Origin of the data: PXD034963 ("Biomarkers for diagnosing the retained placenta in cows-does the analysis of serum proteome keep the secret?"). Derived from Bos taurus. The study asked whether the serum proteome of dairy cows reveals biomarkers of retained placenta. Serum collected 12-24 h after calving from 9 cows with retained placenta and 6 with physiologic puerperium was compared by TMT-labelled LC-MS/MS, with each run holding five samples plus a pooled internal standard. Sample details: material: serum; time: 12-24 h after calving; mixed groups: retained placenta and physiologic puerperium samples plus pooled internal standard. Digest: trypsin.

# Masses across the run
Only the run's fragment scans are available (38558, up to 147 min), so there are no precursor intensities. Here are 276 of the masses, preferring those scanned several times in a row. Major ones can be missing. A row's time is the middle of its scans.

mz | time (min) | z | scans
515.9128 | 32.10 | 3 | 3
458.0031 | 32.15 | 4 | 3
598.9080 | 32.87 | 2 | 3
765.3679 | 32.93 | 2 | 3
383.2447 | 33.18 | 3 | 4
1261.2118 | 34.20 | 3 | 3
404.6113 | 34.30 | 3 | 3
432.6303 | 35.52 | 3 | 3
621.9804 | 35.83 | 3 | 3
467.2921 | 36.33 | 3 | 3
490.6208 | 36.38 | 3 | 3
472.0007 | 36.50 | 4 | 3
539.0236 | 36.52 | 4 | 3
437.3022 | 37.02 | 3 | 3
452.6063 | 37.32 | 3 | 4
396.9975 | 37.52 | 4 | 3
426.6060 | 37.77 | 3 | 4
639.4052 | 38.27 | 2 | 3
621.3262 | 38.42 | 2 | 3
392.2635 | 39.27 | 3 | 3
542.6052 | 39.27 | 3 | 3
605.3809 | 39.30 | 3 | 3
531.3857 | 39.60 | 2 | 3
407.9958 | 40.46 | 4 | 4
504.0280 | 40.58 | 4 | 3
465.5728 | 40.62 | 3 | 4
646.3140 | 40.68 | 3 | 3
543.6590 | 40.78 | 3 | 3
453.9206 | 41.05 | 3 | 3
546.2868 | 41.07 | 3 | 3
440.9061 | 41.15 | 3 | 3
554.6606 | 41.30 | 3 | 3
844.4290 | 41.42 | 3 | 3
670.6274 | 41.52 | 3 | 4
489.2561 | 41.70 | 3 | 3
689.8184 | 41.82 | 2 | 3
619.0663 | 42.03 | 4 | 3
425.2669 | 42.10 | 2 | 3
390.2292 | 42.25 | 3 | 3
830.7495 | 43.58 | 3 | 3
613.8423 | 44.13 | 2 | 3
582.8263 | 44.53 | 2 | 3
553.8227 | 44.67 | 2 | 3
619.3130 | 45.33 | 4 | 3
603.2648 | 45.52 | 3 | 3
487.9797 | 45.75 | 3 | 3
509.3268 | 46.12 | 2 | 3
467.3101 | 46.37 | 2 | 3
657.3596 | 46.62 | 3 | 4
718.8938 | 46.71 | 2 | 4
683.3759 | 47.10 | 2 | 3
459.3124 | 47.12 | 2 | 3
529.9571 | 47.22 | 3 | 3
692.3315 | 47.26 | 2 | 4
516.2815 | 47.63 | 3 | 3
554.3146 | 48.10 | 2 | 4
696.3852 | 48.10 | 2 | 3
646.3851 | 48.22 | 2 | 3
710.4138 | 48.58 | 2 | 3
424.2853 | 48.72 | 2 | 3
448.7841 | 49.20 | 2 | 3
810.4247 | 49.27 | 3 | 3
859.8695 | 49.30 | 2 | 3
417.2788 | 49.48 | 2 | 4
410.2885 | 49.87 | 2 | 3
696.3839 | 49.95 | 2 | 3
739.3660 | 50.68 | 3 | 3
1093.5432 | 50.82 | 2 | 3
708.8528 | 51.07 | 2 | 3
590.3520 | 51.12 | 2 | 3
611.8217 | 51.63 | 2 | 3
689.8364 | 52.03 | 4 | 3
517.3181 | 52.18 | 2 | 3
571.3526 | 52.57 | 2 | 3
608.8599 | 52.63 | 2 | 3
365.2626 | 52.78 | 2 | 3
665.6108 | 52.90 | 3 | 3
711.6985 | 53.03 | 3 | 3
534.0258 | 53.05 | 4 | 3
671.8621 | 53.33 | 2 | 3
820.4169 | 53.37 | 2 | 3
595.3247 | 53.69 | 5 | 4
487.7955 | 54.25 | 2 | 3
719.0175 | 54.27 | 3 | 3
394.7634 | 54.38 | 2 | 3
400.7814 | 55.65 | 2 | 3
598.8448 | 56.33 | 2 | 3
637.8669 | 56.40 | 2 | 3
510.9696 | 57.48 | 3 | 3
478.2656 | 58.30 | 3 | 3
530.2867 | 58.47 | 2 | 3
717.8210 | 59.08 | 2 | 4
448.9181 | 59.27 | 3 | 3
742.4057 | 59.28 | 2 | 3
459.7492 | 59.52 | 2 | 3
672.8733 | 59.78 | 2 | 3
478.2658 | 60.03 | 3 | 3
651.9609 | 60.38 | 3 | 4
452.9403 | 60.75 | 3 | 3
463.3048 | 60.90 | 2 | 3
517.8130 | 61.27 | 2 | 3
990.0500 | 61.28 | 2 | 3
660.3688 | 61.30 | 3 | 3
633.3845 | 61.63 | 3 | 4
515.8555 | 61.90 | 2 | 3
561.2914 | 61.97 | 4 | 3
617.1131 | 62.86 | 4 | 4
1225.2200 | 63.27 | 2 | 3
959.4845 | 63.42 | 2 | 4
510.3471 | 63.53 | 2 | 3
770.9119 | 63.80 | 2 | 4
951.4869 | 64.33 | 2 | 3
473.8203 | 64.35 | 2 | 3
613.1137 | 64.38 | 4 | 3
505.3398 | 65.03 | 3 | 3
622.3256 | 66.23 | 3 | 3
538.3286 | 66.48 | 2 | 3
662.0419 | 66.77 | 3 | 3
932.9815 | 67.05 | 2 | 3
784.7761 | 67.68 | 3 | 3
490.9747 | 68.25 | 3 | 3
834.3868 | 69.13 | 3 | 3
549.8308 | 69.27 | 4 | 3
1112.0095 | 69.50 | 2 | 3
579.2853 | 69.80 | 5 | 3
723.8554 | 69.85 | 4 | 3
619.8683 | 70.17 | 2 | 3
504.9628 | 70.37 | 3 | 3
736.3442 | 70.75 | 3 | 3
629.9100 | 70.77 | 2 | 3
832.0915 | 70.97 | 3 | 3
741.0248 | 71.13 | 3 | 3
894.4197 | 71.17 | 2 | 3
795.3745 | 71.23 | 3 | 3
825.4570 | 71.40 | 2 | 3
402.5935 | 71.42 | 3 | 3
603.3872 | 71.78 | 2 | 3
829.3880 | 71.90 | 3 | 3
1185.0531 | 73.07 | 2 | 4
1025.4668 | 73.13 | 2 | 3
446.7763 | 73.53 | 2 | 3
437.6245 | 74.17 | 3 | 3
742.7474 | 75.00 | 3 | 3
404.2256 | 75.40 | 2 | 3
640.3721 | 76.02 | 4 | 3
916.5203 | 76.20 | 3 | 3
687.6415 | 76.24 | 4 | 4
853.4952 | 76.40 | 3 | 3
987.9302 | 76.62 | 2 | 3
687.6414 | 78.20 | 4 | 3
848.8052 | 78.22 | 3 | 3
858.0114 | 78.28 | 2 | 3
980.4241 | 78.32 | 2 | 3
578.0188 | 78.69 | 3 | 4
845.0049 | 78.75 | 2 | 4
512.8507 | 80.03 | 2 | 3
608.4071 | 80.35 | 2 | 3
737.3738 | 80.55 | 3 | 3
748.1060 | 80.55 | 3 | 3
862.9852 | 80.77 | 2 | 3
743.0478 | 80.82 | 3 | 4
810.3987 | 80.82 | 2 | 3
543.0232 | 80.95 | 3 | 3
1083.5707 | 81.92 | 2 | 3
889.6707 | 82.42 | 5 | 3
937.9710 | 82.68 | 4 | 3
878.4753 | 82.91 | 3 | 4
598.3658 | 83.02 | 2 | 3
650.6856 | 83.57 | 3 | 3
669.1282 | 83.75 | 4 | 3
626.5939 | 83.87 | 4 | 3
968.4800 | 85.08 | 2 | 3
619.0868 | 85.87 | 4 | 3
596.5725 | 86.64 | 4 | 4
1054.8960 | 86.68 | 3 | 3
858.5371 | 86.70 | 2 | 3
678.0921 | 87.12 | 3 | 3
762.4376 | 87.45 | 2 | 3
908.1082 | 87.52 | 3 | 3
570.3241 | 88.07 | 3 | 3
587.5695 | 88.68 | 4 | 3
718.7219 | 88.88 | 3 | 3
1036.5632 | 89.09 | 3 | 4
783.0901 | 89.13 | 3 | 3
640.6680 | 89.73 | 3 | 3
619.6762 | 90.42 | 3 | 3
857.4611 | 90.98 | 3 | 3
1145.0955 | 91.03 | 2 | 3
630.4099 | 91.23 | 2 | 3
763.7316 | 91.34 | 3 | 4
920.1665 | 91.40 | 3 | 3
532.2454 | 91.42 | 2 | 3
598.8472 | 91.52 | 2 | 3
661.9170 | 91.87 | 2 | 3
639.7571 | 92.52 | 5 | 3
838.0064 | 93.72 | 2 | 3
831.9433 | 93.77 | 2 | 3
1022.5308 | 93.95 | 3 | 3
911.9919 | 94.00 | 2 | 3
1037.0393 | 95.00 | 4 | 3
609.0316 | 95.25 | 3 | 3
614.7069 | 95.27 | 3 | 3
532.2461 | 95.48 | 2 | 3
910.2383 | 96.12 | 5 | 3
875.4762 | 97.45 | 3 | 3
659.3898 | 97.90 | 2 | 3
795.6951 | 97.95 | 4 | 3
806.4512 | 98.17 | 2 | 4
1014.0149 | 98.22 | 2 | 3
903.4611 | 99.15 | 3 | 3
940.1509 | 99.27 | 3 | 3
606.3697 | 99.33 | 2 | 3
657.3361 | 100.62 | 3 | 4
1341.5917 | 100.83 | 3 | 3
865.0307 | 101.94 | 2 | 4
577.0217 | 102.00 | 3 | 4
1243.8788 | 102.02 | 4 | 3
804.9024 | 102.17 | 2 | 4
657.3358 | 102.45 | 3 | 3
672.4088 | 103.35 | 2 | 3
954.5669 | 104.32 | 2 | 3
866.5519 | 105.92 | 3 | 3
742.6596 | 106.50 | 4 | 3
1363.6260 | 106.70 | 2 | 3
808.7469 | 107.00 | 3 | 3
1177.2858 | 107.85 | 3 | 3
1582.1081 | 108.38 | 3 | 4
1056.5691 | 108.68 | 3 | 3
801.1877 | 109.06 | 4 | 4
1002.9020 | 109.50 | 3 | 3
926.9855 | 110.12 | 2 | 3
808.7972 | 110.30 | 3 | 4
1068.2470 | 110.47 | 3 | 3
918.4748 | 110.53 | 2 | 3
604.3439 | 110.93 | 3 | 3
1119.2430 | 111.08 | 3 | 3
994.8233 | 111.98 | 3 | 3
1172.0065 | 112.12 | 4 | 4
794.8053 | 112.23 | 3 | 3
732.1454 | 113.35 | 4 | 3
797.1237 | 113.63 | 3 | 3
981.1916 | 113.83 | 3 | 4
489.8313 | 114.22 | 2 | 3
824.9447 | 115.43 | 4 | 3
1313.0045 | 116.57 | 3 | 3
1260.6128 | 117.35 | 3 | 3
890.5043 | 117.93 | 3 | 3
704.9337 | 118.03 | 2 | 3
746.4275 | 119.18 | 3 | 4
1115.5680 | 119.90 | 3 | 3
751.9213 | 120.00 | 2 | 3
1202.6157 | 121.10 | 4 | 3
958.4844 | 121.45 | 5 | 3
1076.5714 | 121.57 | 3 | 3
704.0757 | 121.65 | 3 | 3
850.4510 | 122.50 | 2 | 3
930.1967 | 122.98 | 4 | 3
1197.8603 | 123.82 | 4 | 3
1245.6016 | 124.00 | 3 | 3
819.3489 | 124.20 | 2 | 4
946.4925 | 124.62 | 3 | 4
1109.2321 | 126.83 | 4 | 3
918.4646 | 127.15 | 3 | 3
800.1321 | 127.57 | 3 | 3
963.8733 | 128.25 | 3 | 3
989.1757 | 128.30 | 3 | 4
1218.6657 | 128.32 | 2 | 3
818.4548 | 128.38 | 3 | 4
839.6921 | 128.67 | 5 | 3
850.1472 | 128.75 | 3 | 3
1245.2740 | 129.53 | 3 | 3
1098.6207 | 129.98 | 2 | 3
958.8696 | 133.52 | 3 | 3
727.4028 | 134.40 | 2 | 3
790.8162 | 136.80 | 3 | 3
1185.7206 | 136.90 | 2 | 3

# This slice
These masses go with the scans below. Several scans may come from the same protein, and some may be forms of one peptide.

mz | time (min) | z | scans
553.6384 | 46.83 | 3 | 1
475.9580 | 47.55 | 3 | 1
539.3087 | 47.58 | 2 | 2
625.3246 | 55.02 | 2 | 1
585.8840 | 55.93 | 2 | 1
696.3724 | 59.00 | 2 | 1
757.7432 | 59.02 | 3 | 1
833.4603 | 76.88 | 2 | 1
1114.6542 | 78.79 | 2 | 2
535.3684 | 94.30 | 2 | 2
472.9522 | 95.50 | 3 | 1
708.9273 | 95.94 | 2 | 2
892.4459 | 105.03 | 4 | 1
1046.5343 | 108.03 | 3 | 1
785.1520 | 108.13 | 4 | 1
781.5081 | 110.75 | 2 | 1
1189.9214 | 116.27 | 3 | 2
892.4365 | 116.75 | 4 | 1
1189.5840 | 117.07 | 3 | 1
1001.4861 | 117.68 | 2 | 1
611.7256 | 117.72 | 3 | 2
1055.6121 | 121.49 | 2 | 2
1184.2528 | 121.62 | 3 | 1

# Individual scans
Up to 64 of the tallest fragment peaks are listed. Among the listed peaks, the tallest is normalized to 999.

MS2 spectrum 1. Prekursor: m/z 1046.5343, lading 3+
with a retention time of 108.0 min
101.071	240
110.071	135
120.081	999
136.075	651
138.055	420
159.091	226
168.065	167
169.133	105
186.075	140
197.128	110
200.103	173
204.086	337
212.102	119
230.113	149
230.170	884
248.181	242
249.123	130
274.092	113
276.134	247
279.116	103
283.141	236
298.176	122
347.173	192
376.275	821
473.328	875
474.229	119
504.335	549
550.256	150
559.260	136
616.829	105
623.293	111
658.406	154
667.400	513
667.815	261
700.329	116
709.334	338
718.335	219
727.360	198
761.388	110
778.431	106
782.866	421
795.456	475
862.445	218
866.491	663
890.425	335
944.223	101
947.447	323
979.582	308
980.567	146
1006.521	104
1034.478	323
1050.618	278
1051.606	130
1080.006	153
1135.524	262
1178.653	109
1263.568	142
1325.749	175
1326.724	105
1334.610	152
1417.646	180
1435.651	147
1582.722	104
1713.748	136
Ion assignments:
m/z 376.275: y(1)
m/z 504.335: y(2)
m/z 667.400: y(3)
m/z 795.456: y(4)
m/z 866.491: y(5)
m/z 979.582: y(6)
m/z 1050.618: y(7)
m/z 1178.653: y(8)
m/z 1325.749: y(9)
m/z 778.431: y(11)++
m/z 727.360: b(5)
m/z 890.425: b(6)
m/z 947.447: b(7)
m/z 1034.478: b(8)
m/z 1135.524: b(9)
m/z 1263.568: b(10)
m/z 1334.610: b(11)
m/z 1435.651: b(12)
m/z 1582.722: b(13)
m/z 1713.748: b(14)
m/z 1417.646: b(12)-H2O
m/z 200.103: QA internal
m/z 212.102: TQ-H2O internal
m/z 230.113: TQ internal
m/z 249.123: TF internal
m/z 276.134: FQ internal
m/z 279.116: FM internal
m/z 347.173: FQA internal
m/z 101.071: imm(Q)
m/z 120.081: imm(F)
m/z 136.075: imm(Y)
m/z 230.170: whole tag
Hits:
1) (tmt)-YYGGGYGSTQATFMVFQALAQYQK(tmt) (very strong)
Source protein: Complement C3 (C3, Q2UVX4)

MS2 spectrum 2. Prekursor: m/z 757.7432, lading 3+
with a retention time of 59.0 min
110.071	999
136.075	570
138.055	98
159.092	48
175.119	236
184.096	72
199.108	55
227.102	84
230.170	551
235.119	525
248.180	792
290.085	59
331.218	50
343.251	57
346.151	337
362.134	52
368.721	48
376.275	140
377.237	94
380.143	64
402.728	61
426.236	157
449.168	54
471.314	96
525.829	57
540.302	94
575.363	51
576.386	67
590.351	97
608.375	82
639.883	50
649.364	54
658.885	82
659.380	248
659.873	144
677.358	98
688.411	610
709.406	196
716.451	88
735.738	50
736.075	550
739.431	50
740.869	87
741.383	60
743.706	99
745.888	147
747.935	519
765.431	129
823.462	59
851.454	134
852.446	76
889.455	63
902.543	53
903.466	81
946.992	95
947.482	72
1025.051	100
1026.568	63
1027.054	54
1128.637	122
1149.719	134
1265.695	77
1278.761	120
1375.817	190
Ion assignments:
m/z 376.275: y(1)
m/z 576.386: y(3)
m/z 947.482: y(12)++
m/z 377.237: b(1)
m/z 540.302: b(2)
m/z 677.358: b(3)
m/z 745.888: b(8)++
m/z 716.451: y(5)-CH4SO
m/z 649.364: a(3)
m/z 736.075: precursor-CH4SO+++
m/z 110.071: imm(H)
m/z 136.075: imm(Y)
m/z 230.170: whole tag
Hits:
1) (tmt)-FYHPDK(tmt)EDGM(ox)LSK(tmt) as its M+1 isotope (weak)
Source protein: Complement C3 (C3, Q2UVX4), if the peptide is right

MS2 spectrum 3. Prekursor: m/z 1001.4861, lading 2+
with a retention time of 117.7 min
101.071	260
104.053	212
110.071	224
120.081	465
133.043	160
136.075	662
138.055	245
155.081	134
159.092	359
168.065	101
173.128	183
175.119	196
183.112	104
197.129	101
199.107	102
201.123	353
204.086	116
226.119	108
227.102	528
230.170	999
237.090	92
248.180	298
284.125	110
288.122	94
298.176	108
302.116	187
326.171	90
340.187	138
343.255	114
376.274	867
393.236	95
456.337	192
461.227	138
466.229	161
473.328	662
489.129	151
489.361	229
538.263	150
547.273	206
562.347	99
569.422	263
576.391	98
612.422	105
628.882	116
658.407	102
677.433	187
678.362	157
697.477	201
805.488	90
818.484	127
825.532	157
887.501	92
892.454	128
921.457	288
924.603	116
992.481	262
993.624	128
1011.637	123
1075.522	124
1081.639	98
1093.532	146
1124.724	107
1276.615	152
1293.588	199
Ion assignments:
m/z 237.090: y(2)
m/z 393.236: b(1)
m/z 678.362: b(4)
m/z 921.457: b(6)
m/z 992.481: b(7)
m/z 1093.532: b(8)
m/z 1075.522: b(8)-H2O
m/z 1293.588: b(10)-H2O
m/z 101.071: imm(Q)
m/z 104.053: imm(M)
m/z 136.075: imm(Y)
m/z 230.170: whole tag
Hits:
1) (tmt)-YLGDQDATMSILDISM (moderate)
Source protein: Complement C3 (C3, Q2UVX4), if the peptide is right

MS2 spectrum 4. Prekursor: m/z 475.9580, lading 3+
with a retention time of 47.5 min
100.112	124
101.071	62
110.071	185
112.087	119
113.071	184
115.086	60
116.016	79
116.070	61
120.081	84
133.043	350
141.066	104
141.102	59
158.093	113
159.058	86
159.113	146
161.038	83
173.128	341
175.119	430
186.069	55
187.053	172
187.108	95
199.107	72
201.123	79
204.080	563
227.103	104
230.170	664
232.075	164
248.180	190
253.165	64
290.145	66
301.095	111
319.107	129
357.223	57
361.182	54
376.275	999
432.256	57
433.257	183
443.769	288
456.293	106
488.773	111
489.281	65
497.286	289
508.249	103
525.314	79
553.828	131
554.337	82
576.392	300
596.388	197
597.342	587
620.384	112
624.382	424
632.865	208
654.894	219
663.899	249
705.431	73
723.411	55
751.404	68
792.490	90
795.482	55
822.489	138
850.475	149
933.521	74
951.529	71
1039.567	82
Ion assignments:
m/z 376.275: y(1)
m/z 576.392: y(3)
m/z 705.431: y(4)
m/z 620.384: y(9)++
m/z 663.899: y(10)++
m/z 187.108: b(2)
m/z 456.293: b(4)
m/z 624.382: b(6)
m/z 850.475: b(8)
m/z 951.529: b(9)
m/z 654.894: y(10)-H2O++
m/z 933.521: b(9)-H2O
m/z 159.113: a(2)
m/z 596.388: a(6)
m/z 357.223: SIR internal
m/z 112.087: imm(R-NH3)
m/z 230.170: whole tag
Hits:
1) VSIRPAPETVK(tmt) (very strong)
Source protein: Complement C3 (C3, Q2UVX4)

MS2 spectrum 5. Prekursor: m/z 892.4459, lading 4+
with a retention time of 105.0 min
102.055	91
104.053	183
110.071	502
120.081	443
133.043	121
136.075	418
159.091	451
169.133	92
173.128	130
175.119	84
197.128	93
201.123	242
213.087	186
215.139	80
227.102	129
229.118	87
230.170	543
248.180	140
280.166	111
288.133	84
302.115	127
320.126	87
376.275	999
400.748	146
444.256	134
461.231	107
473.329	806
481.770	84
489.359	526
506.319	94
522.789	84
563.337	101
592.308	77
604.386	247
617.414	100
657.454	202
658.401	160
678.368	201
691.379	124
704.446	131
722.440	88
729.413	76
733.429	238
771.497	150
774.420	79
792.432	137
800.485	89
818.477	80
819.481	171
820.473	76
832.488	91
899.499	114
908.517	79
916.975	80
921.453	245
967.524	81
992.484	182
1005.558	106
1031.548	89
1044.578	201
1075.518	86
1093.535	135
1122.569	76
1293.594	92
Ion assignments:
m/z 376.275: y(1)
m/z 489.359: y(2)
m/z 604.386: y(3)
m/z 733.429: y(4)
m/z 832.488: y(5)
m/z 1044.578: y(7)
m/z 522.789: y(7)++
m/z 506.319: b(2)
m/z 563.337: b(3)
m/z 678.368: b(4)
m/z 921.453: b(6)
m/z 992.484: b(7)
m/z 1093.535: b(8)
m/z 1075.518: b(8)-H2O
m/z 1293.594: b(10)-H2O
m/z 302.115: TMS-H2O internal
m/z 320.126: TMS internal
m/z 102.055: imm(E)
m/z 104.053: imm(M)
m/z 120.081: imm(F)
m/z 136.075: imm(Y)
m/z 230.170: whole tag
Hits:
1) (tmt)-YLGDQDATMSILDISMM(ox)TGFSPDVEDLK(tmt) (weak)
2) (tmt)-YLGDQDATMSILDISM(ox)MTGFSPDVEDLK(tmt) (weak)
3) (tmt)-YLGDQDATM(ox)SILDISMMTGFSPDVEDLK(tmt) (very weak)
Same sequence; the site is what is uncertain.
Source protein: Complement C3 (C3, Q2UVX4)

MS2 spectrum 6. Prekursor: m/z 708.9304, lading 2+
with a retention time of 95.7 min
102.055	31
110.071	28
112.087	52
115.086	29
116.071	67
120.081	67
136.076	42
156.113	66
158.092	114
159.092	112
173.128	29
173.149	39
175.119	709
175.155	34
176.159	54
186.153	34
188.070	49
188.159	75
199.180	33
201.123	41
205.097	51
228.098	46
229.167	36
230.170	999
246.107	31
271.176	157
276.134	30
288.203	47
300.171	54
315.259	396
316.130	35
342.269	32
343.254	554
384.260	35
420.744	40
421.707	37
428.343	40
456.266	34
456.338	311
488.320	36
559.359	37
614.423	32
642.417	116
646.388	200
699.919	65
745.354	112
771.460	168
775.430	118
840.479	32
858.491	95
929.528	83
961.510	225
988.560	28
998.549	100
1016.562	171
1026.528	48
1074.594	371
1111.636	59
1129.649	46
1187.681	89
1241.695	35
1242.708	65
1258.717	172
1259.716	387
Ion assignments:
m/z 175.119: y(1)
m/z 288.203: y(2)
m/z 488.320: y(4)
m/z 559.359: y(5)
m/z 646.388: y(6)
m/z 775.430: y(7)
m/z 961.510: y(8)
m/z 1074.594: y(9)
m/z 343.254: b(1)
m/z 456.338: b(2)
m/z 642.417: b(3)
m/z 771.460: b(4)
m/z 858.491: b(5)
m/z 929.528: b(6)
m/z 1016.562: b(7)
m/z 1129.649: b(8)
m/z 158.092: y(1)-NH3
m/z 271.176: y(2)-NH3
m/z 384.260: y(3)-NH3
m/z 840.479: b(5)-H2O
m/z 998.549: b(7)-H2O
m/z 1111.636: b(8)-H2O
m/z 315.259: a(1)
m/z 428.343: a(2)
m/z 614.423: a(3)
m/z 988.560: a(7)
m/z 699.919: precursor-H2O++
m/z 173.128: SL-CO internal
m/z 201.123: SL internal
m/z 228.098: SAS-H2O internal
m/z 246.107: SAS internal
m/z 300.171: LW internal
m/z 316.130: WE internal
m/z 102.055: imm(E)
m/z 112.087: imm(R-NH3)
m/z 159.092: imm(W)
m/z 230.170: whole tag
Hits:
1) (tmt)-ILWESASLLR (strong)
Source protein: Complement C3 (C3, Q2UVX4)

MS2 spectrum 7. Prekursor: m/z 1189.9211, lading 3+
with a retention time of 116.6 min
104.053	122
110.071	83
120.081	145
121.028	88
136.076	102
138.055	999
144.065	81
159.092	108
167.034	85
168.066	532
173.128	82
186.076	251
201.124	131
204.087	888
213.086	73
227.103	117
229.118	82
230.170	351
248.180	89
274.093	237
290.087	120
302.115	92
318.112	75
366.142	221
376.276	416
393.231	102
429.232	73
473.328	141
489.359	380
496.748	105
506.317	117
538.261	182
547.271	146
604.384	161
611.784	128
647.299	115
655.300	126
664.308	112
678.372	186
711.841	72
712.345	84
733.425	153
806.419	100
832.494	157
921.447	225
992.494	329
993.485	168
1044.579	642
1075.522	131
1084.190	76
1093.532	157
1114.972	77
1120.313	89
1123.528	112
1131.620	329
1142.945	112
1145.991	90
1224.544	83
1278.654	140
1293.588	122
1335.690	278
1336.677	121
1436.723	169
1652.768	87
Ion assignments:
m/z 376.276: y(1)
m/z 489.359: y(2)
m/z 604.384: y(3)
m/z 733.425: y(4)
m/z 832.494: y(5)
m/z 1044.579: y(7)
m/z 1131.620: y(8)
m/z 1278.654: y(9)
m/z 1335.690: y(10)
m/z 1436.723: y(11)
m/z 393.231: b(1)
m/z 506.317: b(2)
m/z 678.372: b(4)
m/z 806.419: b(5)
m/z 921.447: b(6)
m/z 992.494: b(7)
m/z 1093.532: b(8)
m/z 1075.522: b(8)-H2O
m/z 1293.588: b(10)-H2O
m/z 429.232: SILD internal
m/z 104.053: imm(M)
m/z 120.081: imm(F)
m/z 136.076: imm(Y)
m/z 230.170: whole tag
Hits:
1) (tmt)-YLGDQDATMSILDISMM(ox)TGFSPDVEDLK(tmt) as its M+1 isotope (weak)
2) (tmt)-YLGDQDATMSILDISM(ox)MTGFSPDVEDLK(tmt) as its M+1 isotope (very weak)
3) (tmt)-YLGDQDATM(ox)SILDISMMTGFSPDVEDLK(tmt) as its M+1 isotope (very weak)
Same sequence; the site is what is uncertain.
Source protein: Complement C3 (C3, Q2UVX4)

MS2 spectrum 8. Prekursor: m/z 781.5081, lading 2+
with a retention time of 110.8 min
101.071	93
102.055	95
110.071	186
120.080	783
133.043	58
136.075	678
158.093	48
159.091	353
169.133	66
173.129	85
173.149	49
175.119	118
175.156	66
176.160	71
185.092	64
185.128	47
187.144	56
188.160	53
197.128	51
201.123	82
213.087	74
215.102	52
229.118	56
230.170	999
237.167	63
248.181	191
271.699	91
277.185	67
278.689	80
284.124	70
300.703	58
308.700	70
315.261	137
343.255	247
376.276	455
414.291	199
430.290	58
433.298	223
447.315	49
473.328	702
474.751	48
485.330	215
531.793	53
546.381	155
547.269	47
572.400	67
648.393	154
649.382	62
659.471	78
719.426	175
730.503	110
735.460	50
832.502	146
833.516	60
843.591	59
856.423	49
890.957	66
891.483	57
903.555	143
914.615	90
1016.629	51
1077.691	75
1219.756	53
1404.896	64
Ion assignments:
m/z 376.276: y(1)
m/z 433.298: y(2)
m/z 546.381: y(3)
m/z 659.471: y(4)
m/z 730.503: y(5)
m/z 843.591: y(6)
m/z 914.615: y(7)
m/z 1077.691: y(8)
m/z 1219.756: y(10)
m/z 343.255: b(1)
m/z 414.291: b(2)
m/z 485.330: b(3)
m/z 648.393: b(4)
m/z 719.426: b(5)
m/z 832.502: b(6)
m/z 903.555: b(7)
m/z 1016.629: b(8)
m/z 315.261: a(1)
m/z 136.075: imm(Y)
m/z 230.170: whole tag
Hits:
1) (tmt)-IAAYALALLGK(tmt) (very strong)
Source protein: Complement C3 (C3, Q2UVX4)

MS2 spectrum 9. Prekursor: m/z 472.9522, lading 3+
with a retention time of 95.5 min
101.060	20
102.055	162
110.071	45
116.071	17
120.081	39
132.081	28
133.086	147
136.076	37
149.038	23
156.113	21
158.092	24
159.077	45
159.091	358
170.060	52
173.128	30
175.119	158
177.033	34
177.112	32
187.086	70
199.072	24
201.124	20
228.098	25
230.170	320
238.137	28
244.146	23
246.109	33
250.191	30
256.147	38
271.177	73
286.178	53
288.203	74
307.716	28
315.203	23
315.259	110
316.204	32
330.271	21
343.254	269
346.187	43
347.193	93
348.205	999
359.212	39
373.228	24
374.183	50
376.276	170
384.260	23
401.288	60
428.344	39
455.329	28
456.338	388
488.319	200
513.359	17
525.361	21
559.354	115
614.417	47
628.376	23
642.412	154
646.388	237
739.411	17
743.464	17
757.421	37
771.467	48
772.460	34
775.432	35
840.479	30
The same neutral mass as scan 6, in a different charge state and at about the same time. Recurring here: scan 6's b(3), b(4), y(1), y(2), y(4), y(5), y(6) and y(7).
Ion assignments:
m/z 175.119: y(1)
m/z 288.203: y(2)
m/z 401.288: y(3)
m/z 488.319: y(4)
m/z 559.354: y(5)
m/z 646.388: y(6)
m/z 775.432: y(7)
m/z 343.254: b(1)
m/z 456.338: b(2)
m/z 642.412: b(3)
m/z 771.467: b(4)
m/z 158.092: y(1)-NH3
m/z 271.177: y(2)-NH3
m/z 384.260: y(3)-NH3
m/z 628.376: y(6)-H2O
m/z 757.421: y(7)-H2O
m/z 840.479: b(5)-H2O
m/z 315.259: a(1)
m/z 428.344: a(2)
m/z 614.417: a(3)
m/z 743.464: a(4)
m/z 159.077: SA internal
m/z 173.128: SL-CO internal
m/z 201.124: SL internal
m/z 228.098: SAS-H2O internal
m/z 246.109: SAS internal
m/z 102.055: imm(E)
m/z 159.091: imm(W)
m/z 230.170: whole tag
Hits:
1) (tmt)-ILWESASLLR (very strong)
Source protein: Complement C3 (C3, Q2UVX4)

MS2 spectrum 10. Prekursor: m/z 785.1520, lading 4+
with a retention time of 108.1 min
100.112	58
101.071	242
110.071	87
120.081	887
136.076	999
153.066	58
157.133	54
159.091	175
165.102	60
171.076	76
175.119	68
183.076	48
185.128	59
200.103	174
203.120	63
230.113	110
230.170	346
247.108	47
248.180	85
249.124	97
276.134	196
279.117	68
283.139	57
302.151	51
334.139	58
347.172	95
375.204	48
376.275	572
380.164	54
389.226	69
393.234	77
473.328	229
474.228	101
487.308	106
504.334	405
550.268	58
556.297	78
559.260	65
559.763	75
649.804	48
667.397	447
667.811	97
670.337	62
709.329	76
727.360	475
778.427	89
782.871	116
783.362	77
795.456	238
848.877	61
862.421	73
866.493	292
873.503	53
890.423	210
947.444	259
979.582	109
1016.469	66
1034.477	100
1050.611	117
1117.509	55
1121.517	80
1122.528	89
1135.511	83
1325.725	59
Same neutral mass as scan 1, at another charge and at about the same time. Recurring here: scan 1's y(1), y(2), y(3), y(4), y(5), y(6), y(7) and y(11)++.
Ion assignments:
m/z 376.275: y(1)
m/z 504.334: y(2)
m/z 667.397: y(3)
m/z 795.456: y(4)
m/z 866.493: y(5)
m/z 979.582: y(6)
m/z 1050.611: y(7)
m/z 778.427: y(11)++
m/z 393.234: b(1)
m/z 556.297: b(2)
m/z 670.337: b(4)
m/z 727.360: b(5)
m/z 890.423: b(6)
m/z 947.444: b(7)
m/z 1034.477: b(8)
m/z 487.308: y(2)-NH3
m/z 1016.469: b(8)-H2O
m/z 1117.509: b(9)-H2O
m/z 157.133: AL-CO internal
m/z 185.128: AL internal
m/z 200.103: QA internal
m/z 230.113: TQ internal
m/z 249.124: TF internal
m/z 276.134: FQ internal
m/z 279.117: FM internal
m/z 347.172: FQA internal
m/z 375.204: VFQ internal
m/z 380.164: TFM internal
m/z 101.071: imm(Q)
m/z 120.081: imm(F)
m/z 136.076: imm(Y)
m/z 230.170: whole tag
Hits:
1) (tmt)-YYGGGYGSTQATFMVFQALAQYQK(tmt) (very strong)
Source protein: Complement C3 (C3, Q2UVX4)

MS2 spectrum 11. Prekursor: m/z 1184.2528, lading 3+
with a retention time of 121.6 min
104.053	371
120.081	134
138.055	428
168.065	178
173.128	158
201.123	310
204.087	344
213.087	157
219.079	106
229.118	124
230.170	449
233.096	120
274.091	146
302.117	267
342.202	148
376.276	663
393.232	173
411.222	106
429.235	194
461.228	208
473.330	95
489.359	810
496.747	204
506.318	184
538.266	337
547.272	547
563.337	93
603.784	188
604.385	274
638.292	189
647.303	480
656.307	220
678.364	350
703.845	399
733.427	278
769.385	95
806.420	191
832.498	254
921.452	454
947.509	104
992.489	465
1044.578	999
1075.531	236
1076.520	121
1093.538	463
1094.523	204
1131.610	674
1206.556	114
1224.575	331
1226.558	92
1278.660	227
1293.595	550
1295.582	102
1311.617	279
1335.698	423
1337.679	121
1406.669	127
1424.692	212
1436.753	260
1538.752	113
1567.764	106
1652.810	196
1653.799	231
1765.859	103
Ion assignments:
m/z 376.276: y(1)
m/z 489.359: y(2)
m/z 604.385: y(3)
m/z 733.427: y(4)
m/z 832.498: y(5)
m/z 1044.578: y(7)
m/z 1131.610: y(8)
m/z 1278.660: y(9)
m/z 1335.698: y(10)
m/z 1436.753: y(11)
m/z 1567.764: y(12)
m/z 393.232: b(1)
m/z 506.318: b(2)
m/z 563.337: b(3)
m/z 678.364: b(4)
m/z 806.420: b(5)
m/z 921.452: b(6)
m/z 992.489: b(7)
m/z 1093.538: b(8)
m/z 1224.575: b(9)
m/z 1311.617: b(10)
m/z 1424.692: b(11)
m/z 1652.810: b(13)
m/z 1075.531: b(8)-H2O
m/z 1076.520: b(8)-NH3
m/z 1206.556: b(9)-H2O
m/z 1293.595: b(10)-H2O
m/z 1406.669: b(11)-H2O
m/z 173.128: SI-CO internal
m/z 201.123: SI internal
m/z 213.087: PD internal
m/z 219.079: MS internal
m/z 229.118: LD internal
m/z 233.096: TM internal
m/z 342.202: ILD internal
m/z 429.235: SILD internal
m/z 104.053: imm(M)
m/z 120.081: imm(F)
m/z 230.170: whole tag
m/z 1653.799: b(13) 13C
Hits:
1) (tmt)-YLGDQDATMSILDISMMTGFSPDVEDLK(tmt) (very strong)
Source protein: Complement C3 (C3, Q2UVX4)

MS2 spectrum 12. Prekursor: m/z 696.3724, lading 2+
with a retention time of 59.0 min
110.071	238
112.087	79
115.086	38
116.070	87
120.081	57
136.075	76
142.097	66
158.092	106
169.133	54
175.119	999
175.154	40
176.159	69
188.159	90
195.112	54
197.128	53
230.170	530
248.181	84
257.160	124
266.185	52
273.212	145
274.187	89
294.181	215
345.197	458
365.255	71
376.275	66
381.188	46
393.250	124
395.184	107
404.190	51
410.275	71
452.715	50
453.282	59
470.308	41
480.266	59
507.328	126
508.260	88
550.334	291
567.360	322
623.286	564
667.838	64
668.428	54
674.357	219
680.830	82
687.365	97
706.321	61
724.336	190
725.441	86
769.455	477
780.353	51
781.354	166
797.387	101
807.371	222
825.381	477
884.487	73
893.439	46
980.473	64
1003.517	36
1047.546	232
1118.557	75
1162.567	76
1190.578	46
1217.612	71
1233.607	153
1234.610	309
Ion assignments:
m/z 175.119: y(1)
m/z 274.187: y(2)
m/z 470.308: y(4)
m/z 567.360: y(5)
m/z 769.455: y(7)
m/z 884.487: y(8)
m/z 1047.546: y(9)
m/z 345.197: b(1)
m/z 508.260: b(2)
m/z 623.286: b(3)
m/z 724.336: b(4)
m/z 825.381: b(5)
m/z 1118.557: b(8)
m/z 158.092: y(1)-NH3
m/z 257.160: y(2)-NH3
m/z 453.282: y(4)-NH3
m/z 550.334: y(5)-NH3
m/z 706.321: b(4)-H2O
m/z 807.371: b(5)-H2O
m/z 480.266: a(2)
m/z 797.387: a(5)
m/z 687.365: precursor-H2O++
m/z 169.133: PV-CO internal
m/z 195.112: PP internal
m/z 197.128: PV internal
m/z 294.181: PPV internal
m/z 393.250: PPVV internal
m/z 112.087: imm(R-NH3)
m/z 136.075: imm(Y)
m/z 230.170: whole tag
Hits:
1) (tmt)-DYDTTPPVVR (very strong)
Source protein: Complement C3 (C3, Q2UVX4)

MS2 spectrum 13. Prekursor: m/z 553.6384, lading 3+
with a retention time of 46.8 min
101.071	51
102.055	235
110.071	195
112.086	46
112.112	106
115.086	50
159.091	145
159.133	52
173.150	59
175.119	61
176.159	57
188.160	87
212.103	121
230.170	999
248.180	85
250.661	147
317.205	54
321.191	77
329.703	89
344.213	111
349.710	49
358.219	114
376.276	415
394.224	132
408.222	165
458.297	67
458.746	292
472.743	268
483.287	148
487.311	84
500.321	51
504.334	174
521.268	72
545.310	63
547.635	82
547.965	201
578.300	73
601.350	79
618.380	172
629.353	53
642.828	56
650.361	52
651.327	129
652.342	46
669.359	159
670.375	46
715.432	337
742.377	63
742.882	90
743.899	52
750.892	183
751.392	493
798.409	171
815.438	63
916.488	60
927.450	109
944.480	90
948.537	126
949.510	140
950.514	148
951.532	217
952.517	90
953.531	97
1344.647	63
Ion assignments:
m/z 376.276: y(1)
m/z 504.334: y(2)
m/z 618.380: y(3)
m/z 715.432: y(4)
m/z 358.219: y(4)++
m/z 344.213: b(1)
m/z 250.661: b(2)++
m/z 815.438: b(4)
m/z 408.222: b(4)++
m/z 944.480: b(5)
m/z 472.743: b(5)++
m/z 521.268: b(6)++
m/z 487.311: y(2)-NH3
m/z 601.350: y(3)-NH3
m/z 349.710: y(4)-NH3++
m/z 483.287: b(2)-NH3
m/z 798.409: b(4)-NH3
m/z 927.450: b(5)-NH3
m/z 916.488: a(5)
m/z 547.635: precursor-H2O+++
m/z 547.965: precursor-NH3+++
m/z 212.103: PN internal
m/z 101.071: imm(Q)
m/z 102.055: imm(E)
m/z 112.086: imm(R-NH3)
m/z 159.091: imm(W)
m/z 230.170: whole tag
Hits:
1) (tmt)-NRWEEPNQK(tmt) (very strong)
Source protein: Complement C3 (C3, Q2UVX4)

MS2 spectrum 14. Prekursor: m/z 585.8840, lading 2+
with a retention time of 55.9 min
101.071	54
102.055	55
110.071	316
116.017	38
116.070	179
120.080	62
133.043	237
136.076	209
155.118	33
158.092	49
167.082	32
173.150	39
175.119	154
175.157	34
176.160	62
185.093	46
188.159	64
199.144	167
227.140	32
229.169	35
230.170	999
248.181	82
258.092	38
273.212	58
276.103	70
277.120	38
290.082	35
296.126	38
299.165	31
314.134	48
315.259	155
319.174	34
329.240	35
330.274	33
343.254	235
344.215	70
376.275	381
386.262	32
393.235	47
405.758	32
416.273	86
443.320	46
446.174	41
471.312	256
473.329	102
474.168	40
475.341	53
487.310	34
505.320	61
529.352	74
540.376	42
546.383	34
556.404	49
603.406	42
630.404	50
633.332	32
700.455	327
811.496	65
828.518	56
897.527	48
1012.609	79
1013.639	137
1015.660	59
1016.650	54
Ion assignments:
m/z 376.275: y(1)
m/z 475.341: y(2)
m/z 546.383: y(3)
m/z 603.406: y(4)
m/z 700.455: y(5)
m/z 828.518: y(6)
m/z 343.254: b(1)
m/z 471.312: b(2)
m/z 529.352: y(3)-NH3
m/z 811.496: y(6)-NH3
m/z 315.259: a(1)
m/z 443.320: a(2)
m/z 540.376: a(3)
m/z 101.071: imm(Q)
m/z 230.170: whole tag
Hits:
1) (tmt)-IQPGAVK(tmt) (very strong)
Source protein: Complement C3 (C3, Q2UVX4)

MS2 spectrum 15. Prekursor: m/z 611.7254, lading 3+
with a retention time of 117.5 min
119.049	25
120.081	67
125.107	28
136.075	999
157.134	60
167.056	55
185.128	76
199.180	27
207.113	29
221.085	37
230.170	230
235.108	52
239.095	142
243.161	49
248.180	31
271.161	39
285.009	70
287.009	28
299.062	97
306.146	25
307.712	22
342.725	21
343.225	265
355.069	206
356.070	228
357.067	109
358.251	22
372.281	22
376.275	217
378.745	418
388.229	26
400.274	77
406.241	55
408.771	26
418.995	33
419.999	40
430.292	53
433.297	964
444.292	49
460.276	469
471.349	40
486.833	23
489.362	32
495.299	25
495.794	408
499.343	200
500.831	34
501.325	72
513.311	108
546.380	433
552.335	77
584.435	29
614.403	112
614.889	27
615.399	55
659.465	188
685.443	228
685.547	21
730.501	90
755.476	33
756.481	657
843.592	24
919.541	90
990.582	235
Compared with scan 8, the neutral mass is about 271.15 Da heavier. The peaks in common include that scan's y(1), y(2), y(3), y(4), y(5) and y(6). Moved by the same mass: that scan's b(1) to 614.403 (b(4) here), b(2) to 685.443 (b(5) here), b(3) to 756.481 (b(6) here), b(4) to 919.541 (b(7) here), b(5) to 990.582 (b(8) here).
Ion assignments:
m/z 376.275: y(1)
m/z 433.297: y(2)
m/z 546.380: y(3)
m/z 659.465: y(4)
m/z 730.501: y(5)
m/z 843.592: y(6)
m/z 501.325: b(3)
m/z 614.403: b(4)
m/z 685.443: b(5)
m/z 756.481: b(6)
m/z 919.541: b(7)
m/z 990.582: b(8)
m/z 157.134: AI-CO internal
m/z 185.128: AI internal
m/z 207.113: AY-CO internal
m/z 235.108: AY internal
m/z 306.146: AAY internal
m/z 136.075: imm(Y)
m/z 230.170: whole tag
Hits:
1) (tmt)-TVAIAAYALALLGK(tmt) (very strong)
Source protein: Complement C3 (C3, Q2UVX4)

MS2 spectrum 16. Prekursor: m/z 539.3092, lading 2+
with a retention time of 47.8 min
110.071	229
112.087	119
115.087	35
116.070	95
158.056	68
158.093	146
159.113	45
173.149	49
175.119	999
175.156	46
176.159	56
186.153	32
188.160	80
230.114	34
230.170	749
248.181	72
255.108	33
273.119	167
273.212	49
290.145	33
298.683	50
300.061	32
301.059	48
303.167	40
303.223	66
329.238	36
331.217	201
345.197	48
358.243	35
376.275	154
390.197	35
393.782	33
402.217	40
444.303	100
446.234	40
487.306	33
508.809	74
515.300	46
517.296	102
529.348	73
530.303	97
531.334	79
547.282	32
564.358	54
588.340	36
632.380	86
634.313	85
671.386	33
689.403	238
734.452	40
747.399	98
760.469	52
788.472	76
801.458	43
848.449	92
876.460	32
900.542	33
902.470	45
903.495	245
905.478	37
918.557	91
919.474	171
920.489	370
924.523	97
Ion assignments:
m/z 175.119: y(1)
m/z 290.145: y(2)
m/z 446.234: y(4)
m/z 547.282: y(5)
m/z 634.313: y(6)
m/z 747.399: y(7)
m/z 331.217: b(1)
m/z 444.303: b(2)
m/z 531.334: b(3)
m/z 632.380: b(4)
m/z 689.403: b(5)
m/z 788.472: b(6)
m/z 903.495: b(7)
m/z 158.093: y(1)-NH3
m/z 273.119: y(2)-NH3
m/z 671.386: b(5)-H2O
m/z 303.223: a(1)
m/z 530.303: precursor-H2O++
m/z 112.087: imm(R-NH3)
m/z 230.170: whole tag
Hits:
1) (tmt)-TLSTGVDR (very strong)
Source protein: Complement C3 (C3, Q2UVX4)

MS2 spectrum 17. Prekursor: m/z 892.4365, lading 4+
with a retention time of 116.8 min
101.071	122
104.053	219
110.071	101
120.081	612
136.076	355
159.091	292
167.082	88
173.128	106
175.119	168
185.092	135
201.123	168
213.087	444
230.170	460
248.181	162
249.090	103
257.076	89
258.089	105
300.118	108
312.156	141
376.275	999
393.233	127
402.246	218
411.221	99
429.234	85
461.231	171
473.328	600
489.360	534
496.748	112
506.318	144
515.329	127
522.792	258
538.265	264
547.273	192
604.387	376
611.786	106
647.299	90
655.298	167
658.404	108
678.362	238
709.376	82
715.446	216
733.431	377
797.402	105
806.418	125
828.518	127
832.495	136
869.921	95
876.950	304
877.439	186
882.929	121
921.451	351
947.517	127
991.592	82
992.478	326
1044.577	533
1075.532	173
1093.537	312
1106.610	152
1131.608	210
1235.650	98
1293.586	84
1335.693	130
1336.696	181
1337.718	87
Ion assignments:
m/z 376.275: y(1)
m/z 489.360: y(2)
m/z 604.387: y(3)
m/z 733.431: y(4)
m/z 832.495: y(5)
m/z 947.517: y(6)
m/z 1044.577: y(7)
m/z 522.792: y(7)++
m/z 1131.608: y(8)
m/z 1335.693: y(10)
m/z 393.233: b(1)
m/z 506.318: b(2)
m/z 678.362: b(4)
m/z 806.418: b(5)
m/z 921.451: b(6)
m/z 992.478: b(7)
m/z 1093.537: b(8)
m/z 1075.532: b(8)-H2O
m/z 1293.586: b(10)-H2O
m/z 167.082: SP-H2O internal
m/z 173.128: SI-CO internal
m/z 185.092: SP internal
m/z 201.123: SI internal
m/z 213.087: PD internal
m/z 300.118: SPD internal
m/z 312.156: PDV internal
m/z 429.234: SILD internal
m/z 101.071: imm(Q)
m/z 104.053: imm(M)
m/z 120.081: imm(F)
m/z 136.076: imm(Y)
m/z 230.170: whole tag
m/z 1336.696: y(10) 13C
Hits:
1) (tmt)-YLGDQDATMSILDISM(ox)MTGFSPDVEDLK(tmt) (weak)
2) (tmt)-YLGDQDATMSILDISMM(ox)TGFSPDVEDLK(tmt) (very weak)
3) (tmt)-YLGDQDATM(ox)SILDISMMTGFSPDVEDLK(tmt) (very weak)
Same sequence; the site is what is uncertain.
Source protein: Complement C3 (C3, Q2UVX4)

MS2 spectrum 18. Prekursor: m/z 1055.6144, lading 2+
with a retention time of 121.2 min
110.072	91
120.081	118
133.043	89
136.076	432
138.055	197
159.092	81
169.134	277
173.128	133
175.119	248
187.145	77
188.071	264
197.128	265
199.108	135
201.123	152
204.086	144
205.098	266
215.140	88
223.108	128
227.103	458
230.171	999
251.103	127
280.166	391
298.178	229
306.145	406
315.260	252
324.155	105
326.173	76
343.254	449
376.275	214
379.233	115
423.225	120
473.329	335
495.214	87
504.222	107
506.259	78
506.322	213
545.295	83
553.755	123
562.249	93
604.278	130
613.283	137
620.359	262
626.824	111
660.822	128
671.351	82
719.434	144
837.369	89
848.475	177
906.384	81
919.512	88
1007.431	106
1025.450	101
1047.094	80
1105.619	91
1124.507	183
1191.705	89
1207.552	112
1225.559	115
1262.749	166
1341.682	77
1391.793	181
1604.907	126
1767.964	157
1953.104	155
Ion assignments:
m/z 175.119: y(1)
m/z 1191.705: y(11)
m/z 1262.749: y(12)
m/z 1391.793: y(13)
m/z 1604.907: y(15)
m/z 1767.964: y(16)
m/z 343.254: b(1)
m/z 506.322: b(2)
m/z 620.359: b(3)
m/z 719.434: b(4)
m/z 848.475: b(5)
m/z 919.512: b(6)
m/z 1341.682: b(10)
m/z 315.260: a(1)
m/z 1047.094: precursor-NH3++
m/z 136.076: imm(Y)
m/z 230.171: whole tag
Hits:
1) (tmt)-LYNVEATSYALLALLAR (very strong)
Source protein: Complement C3 (C3, Q2UVX4)

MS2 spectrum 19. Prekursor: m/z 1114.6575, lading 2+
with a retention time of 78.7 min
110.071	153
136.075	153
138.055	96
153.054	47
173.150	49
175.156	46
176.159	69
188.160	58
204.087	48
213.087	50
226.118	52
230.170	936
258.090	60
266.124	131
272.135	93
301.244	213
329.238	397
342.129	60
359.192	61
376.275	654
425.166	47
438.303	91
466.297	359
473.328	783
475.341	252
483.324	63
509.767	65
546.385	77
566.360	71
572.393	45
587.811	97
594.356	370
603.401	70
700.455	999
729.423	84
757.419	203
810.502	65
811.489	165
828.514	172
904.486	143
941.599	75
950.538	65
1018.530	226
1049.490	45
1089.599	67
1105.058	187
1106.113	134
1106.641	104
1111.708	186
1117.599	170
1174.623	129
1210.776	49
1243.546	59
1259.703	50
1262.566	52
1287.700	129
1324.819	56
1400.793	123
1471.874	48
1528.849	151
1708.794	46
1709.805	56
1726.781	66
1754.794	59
Against scan 14, this peptide measures about 1057.55 Da heavier. Shared peaks include scan 14's y(1), y(2), y(3), y(4), y(5) and y(6). Moved by the same mass: scan 14's b(1) to 1400.793 (b(10) here), b(2) to 1528.849 (b(11) here).
Ion assignments:
m/z 376.275: y(1)
m/z 475.341: y(2)
m/z 546.385: y(3)
m/z 603.401: y(4)
m/z 700.455: y(5)
m/z 828.514: y(6)
m/z 941.599: y(7)
m/z 1111.708: y(9)
m/z 1210.776: y(10)
m/z 1324.819: y(11)
m/z 1471.874: y(12)
m/z 950.538: y(15)++
m/z 329.238: b(1)
m/z 466.297: b(2)
m/z 594.356: b(3)
m/z 757.419: b(4)
m/z 904.486: b(5)
m/z 1018.530: b(6)
m/z 1117.599: b(7)
m/z 1174.623: b(8)
m/z 587.811: b(8)++
m/z 1287.700: b(9)
m/z 1400.793: b(10)
m/z 1528.849: b(11)
m/z 811.489: y(6)-NH3
m/z 301.244: a(1)
m/z 438.303: a(2)
m/z 566.360: a(3)
m/z 729.423: a(4)
m/z 1089.599: a(7)
m/z 1259.703: a(9)
m/z 226.118: QP internal
m/z 266.124: HQ internal
m/z 110.071: imm(H)
m/z 136.075: imm(Y)
m/z 230.170: whole tag
Hits:
1) (tmt)-VHQYFNVGLIQPGAVK(tmt) (strong)
Source protein: Complement C3 (C3, Q2UVX4)

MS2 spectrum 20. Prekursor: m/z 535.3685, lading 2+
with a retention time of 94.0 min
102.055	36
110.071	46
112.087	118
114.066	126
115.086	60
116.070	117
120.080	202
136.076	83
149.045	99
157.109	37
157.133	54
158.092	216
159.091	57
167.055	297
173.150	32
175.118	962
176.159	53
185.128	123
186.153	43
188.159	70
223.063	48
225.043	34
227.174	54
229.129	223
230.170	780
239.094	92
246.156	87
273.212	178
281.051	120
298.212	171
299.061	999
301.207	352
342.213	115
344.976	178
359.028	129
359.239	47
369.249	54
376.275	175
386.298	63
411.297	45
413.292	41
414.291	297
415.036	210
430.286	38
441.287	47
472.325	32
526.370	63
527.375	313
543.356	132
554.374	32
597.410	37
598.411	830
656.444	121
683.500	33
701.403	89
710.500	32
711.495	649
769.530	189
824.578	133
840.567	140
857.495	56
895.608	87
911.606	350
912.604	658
Ion assignments:
m/z 175.118: y(1)
m/z 246.156: y(2)
m/z 359.239: y(3)
m/z 472.325: y(4)
m/z 543.356: y(5)
m/z 656.444: y(6)
m/z 769.530: y(7)
m/z 301.207: b(1)
m/z 414.291: b(2)
m/z 527.375: b(3)
m/z 598.411: b(4)
m/z 711.495: b(5)
m/z 824.578: b(6)
m/z 895.608: b(7)
m/z 157.109: y(1)-H2O
m/z 158.092: y(1)-NH3
m/z 229.129: y(2)-NH3
m/z 342.213: y(3)-NH3
m/z 273.212: a(1)
m/z 386.298: a(2)
m/z 683.500: a(5)
m/z 157.133: LA-CO internal
m/z 185.128: LA internal
m/z 227.174: LL internal
m/z 298.212: LLA internal
m/z 369.249: ALLA internal
m/z 411.297: LLAL internal
m/z 112.087: imm(R-NH3)
m/z 230.170: whole tag
Hits:
1) (tmt)-ALLALLAR (very strong)
Source protein: Complement C3 (C3, Q2UVX4)

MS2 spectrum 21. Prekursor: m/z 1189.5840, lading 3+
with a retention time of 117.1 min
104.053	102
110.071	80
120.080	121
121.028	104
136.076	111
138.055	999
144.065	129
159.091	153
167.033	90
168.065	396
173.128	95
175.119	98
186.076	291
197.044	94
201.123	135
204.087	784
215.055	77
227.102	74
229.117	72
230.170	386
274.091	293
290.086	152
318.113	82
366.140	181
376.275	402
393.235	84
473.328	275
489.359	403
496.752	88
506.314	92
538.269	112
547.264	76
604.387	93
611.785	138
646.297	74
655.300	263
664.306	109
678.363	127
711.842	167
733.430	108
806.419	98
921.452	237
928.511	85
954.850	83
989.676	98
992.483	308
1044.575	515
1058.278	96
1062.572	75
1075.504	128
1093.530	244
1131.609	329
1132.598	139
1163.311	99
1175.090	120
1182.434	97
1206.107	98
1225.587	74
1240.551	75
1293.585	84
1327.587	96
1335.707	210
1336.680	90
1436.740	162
Compared with scan 11, this peptide measures about 15.99 Da heavier. Recurring here: scan 11's y(1), y(2), y(3), y(4), y(7), y(8), y(10) and y(11). Moved by the same mass: that scan's b(9) to 1240.551, b(10) to 1327.587.
Ion assignments:
m/z 376.275: y(1)
m/z 489.359: y(2)
m/z 604.387: y(3)
m/z 733.430: y(4)
m/z 1044.575: y(7)
m/z 1131.609: y(8)
m/z 1335.707: y(10)
m/z 1436.740: y(11)
m/z 393.235: b(1)
m/z 506.314: b(2)
m/z 678.363: b(4)
m/z 806.419: b(5)
m/z 921.452: b(6)
m/z 992.483: b(7)
m/z 1093.530: b(8)
m/z 1240.551: b(9)
m/z 1327.587: b(10)
m/z 104.053: imm(M)
m/z 120.080: imm(F)
m/z 136.076: imm(Y)
m/z 230.170: whole tag
Hits:
1) (tmt)-YLGDQDATM(ox)SILDISMMTGFSPDVEDLK(tmt) (strong)
Source protein: Complement C3 (C3, Q2UVX4)

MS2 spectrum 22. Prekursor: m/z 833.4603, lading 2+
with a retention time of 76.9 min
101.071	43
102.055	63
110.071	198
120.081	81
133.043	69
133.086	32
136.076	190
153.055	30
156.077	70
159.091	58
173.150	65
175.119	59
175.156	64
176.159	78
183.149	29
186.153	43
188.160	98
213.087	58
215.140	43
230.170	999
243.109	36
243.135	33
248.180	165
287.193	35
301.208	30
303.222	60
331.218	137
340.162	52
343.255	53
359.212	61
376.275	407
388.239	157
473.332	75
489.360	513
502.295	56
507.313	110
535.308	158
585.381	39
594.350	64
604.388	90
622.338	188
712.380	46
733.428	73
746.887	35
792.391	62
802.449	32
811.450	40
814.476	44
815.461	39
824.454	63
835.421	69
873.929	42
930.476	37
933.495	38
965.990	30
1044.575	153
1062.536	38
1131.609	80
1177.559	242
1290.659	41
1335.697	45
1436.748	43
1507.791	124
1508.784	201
Relative to scan 11, this peptide measures about 1884.83 Da lighter. Shared peaks include scan 11's y(1), y(2), y(3), y(4), y(7), y(8) and y(10).
Ion assignments:
m/z 376.275: y(1)
m/z 489.360: y(2)
m/z 604.388: y(3)
m/z 733.428: y(4)
m/z 1044.575: y(7)
m/z 1131.609: y(8)
m/z 1335.697: y(10)
m/z 331.218: b(1)
m/z 388.239: b(2)
m/z 535.308: b(3)
m/z 622.338: b(4)
m/z 933.495: b(7)
m/z 1062.536: b(8)
m/z 1177.559: b(9)
m/z 815.461: y(5)-NH3
m/z 303.222: a(1)
m/z 507.313: a(3)
m/z 824.454: precursor-H2O++
m/z 213.087: PD internal
m/z 102.055: imm(E)
m/z 120.081: imm(F)
m/z 230.170: whole tag
Hits:
1) (tmt)-TGFSPDVEDLK(tmt) (very strong)
Source protein: Complement C3 (C3, Q2UVX4)

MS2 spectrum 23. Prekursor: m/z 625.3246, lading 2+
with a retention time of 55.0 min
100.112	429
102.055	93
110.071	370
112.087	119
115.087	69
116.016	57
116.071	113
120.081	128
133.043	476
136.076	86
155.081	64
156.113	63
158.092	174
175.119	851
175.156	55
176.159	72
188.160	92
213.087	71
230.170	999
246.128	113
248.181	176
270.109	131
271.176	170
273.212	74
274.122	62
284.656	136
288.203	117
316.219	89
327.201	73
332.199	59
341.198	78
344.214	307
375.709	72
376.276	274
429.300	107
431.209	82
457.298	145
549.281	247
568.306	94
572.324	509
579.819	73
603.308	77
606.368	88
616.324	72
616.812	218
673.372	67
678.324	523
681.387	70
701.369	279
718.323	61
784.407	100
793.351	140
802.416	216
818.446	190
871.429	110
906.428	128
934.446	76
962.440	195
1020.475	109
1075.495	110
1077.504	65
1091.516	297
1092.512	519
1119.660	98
Ion assignments:
m/z 175.119: y(1)
m/z 288.203: y(2)
m/z 549.281: y(4)
m/z 678.324: y(5)
m/z 793.351: y(6)
m/z 906.428: y(7)
m/z 344.214: b(1)
m/z 457.298: b(2)
m/z 572.324: b(3)
m/z 701.369: b(4)
m/z 802.416: b(5)
m/z 962.440: b(6)
m/z 158.092: y(1)-NH3
m/z 271.176: y(2)-NH3
m/z 431.209: y(3)-NH3
m/z 784.407: b(5)-H2O
m/z 316.219: a(1)
m/z 429.300: a(2)
m/z 673.372: a(4)
m/z 934.446: a(6)
m/z 616.324: precursor-H2O++
m/z 616.812: precursor-NH3++
m/z 246.128: C(cam)I-CO internal
m/z 274.122: C(cam)I internal
m/z 102.055: imm(E)
m/z 112.087: imm(R-NH3)
m/z 133.043: imm(C(cam))
m/z 230.170: whole tag
Hits:
1) (tmt)-NLDETC(cam)IR (very strong)
Source protein: Complement C3 (C3, Q2UVX4)

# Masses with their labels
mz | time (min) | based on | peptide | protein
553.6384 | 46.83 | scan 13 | (tmt)-NRWEEPNQK(tmt) | C3
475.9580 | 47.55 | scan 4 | VSIRPAPETVK(tmt) | C3
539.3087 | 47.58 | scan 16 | (tmt)-TLSTGVDR | C3
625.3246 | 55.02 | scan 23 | (tmt)-NLDETC(cam)IR | C3
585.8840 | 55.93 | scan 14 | (tmt)-IQPGAVK(tmt) | C3
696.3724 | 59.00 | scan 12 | (tmt)-DYDTTPPVVR | C3
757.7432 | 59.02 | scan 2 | (tmt)-FYHPDK(tmt)EDGM(ox)LSK(tmt) as its M+1 isotope (uncertain) | C3, if the peptide is right
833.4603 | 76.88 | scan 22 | (tmt)-TGFSPDVEDLK(tmt) | C3
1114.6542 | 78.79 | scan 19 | (tmt)-VHQYFNVGLIQPGAVK(tmt) | C3
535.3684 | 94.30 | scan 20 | (tmt)-ALLALLAR | C3
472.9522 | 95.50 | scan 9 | (tmt)-ILWESASLLR | C3
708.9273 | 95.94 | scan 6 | (tmt)-ILWESASLLR | C3
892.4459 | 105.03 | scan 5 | (tmt)-YLGDQDATMSILDISMM(ox)TGFSPDVEDLK(tmt) (site uncertain) | C3
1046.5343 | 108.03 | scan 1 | (tmt)-YYGGGYGSTQATFMVFQALAQYQK(tmt) | C3
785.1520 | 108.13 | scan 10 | (tmt)-YYGGGYGSTQATFMVFQALAQYQK(tmt) | C3
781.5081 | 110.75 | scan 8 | (tmt)-IAAYALALLGK(tmt) | C3
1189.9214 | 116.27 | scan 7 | (tmt)-YLGDQDATMSILDISMM(ox)TGFSPDVEDLK(tmt) as its M+1 isotope (site uncertain) | C3
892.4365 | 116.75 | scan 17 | (tmt)-YLGDQDATMSILDISM(ox)MTGFSPDVEDLK(tmt) (site uncertain) | C3
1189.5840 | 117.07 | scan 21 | (tmt)-YLGDQDATM(ox)SILDISMMTGFSPDVEDLK(tmt) | C3
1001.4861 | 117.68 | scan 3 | (tmt)-YLGDQDATMSILDISM (uncertain) | C3, if the peptide is right
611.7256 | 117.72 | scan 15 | (tmt)-TVAIAAYALALLGK(tmt) | C3
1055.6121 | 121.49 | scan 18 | (tmt)-LYNVEATSYALLALLAR | C3
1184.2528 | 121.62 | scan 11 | (tmt)-YLGDQDATMSILDISMMTGFSPDVEDLK(tmt) | C3

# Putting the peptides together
- Scans 1, 4, 5, 6, 7, 8, 9, 10, 11, 12, 13, 14, 15, 16, 17, 18, 19, 20, 21, 22 and 23: 15 peptides of Complement C3 (C3, Q2UVX4). These scans cover residues 1187-1200, 1217-1242, 1244-1253, 1260-1283, 1310-1319, 1364-1374, 1391-1426, 1461-1476 and 1482-1489 of its 1661 residues. Scans 2 and 3 may belong here too.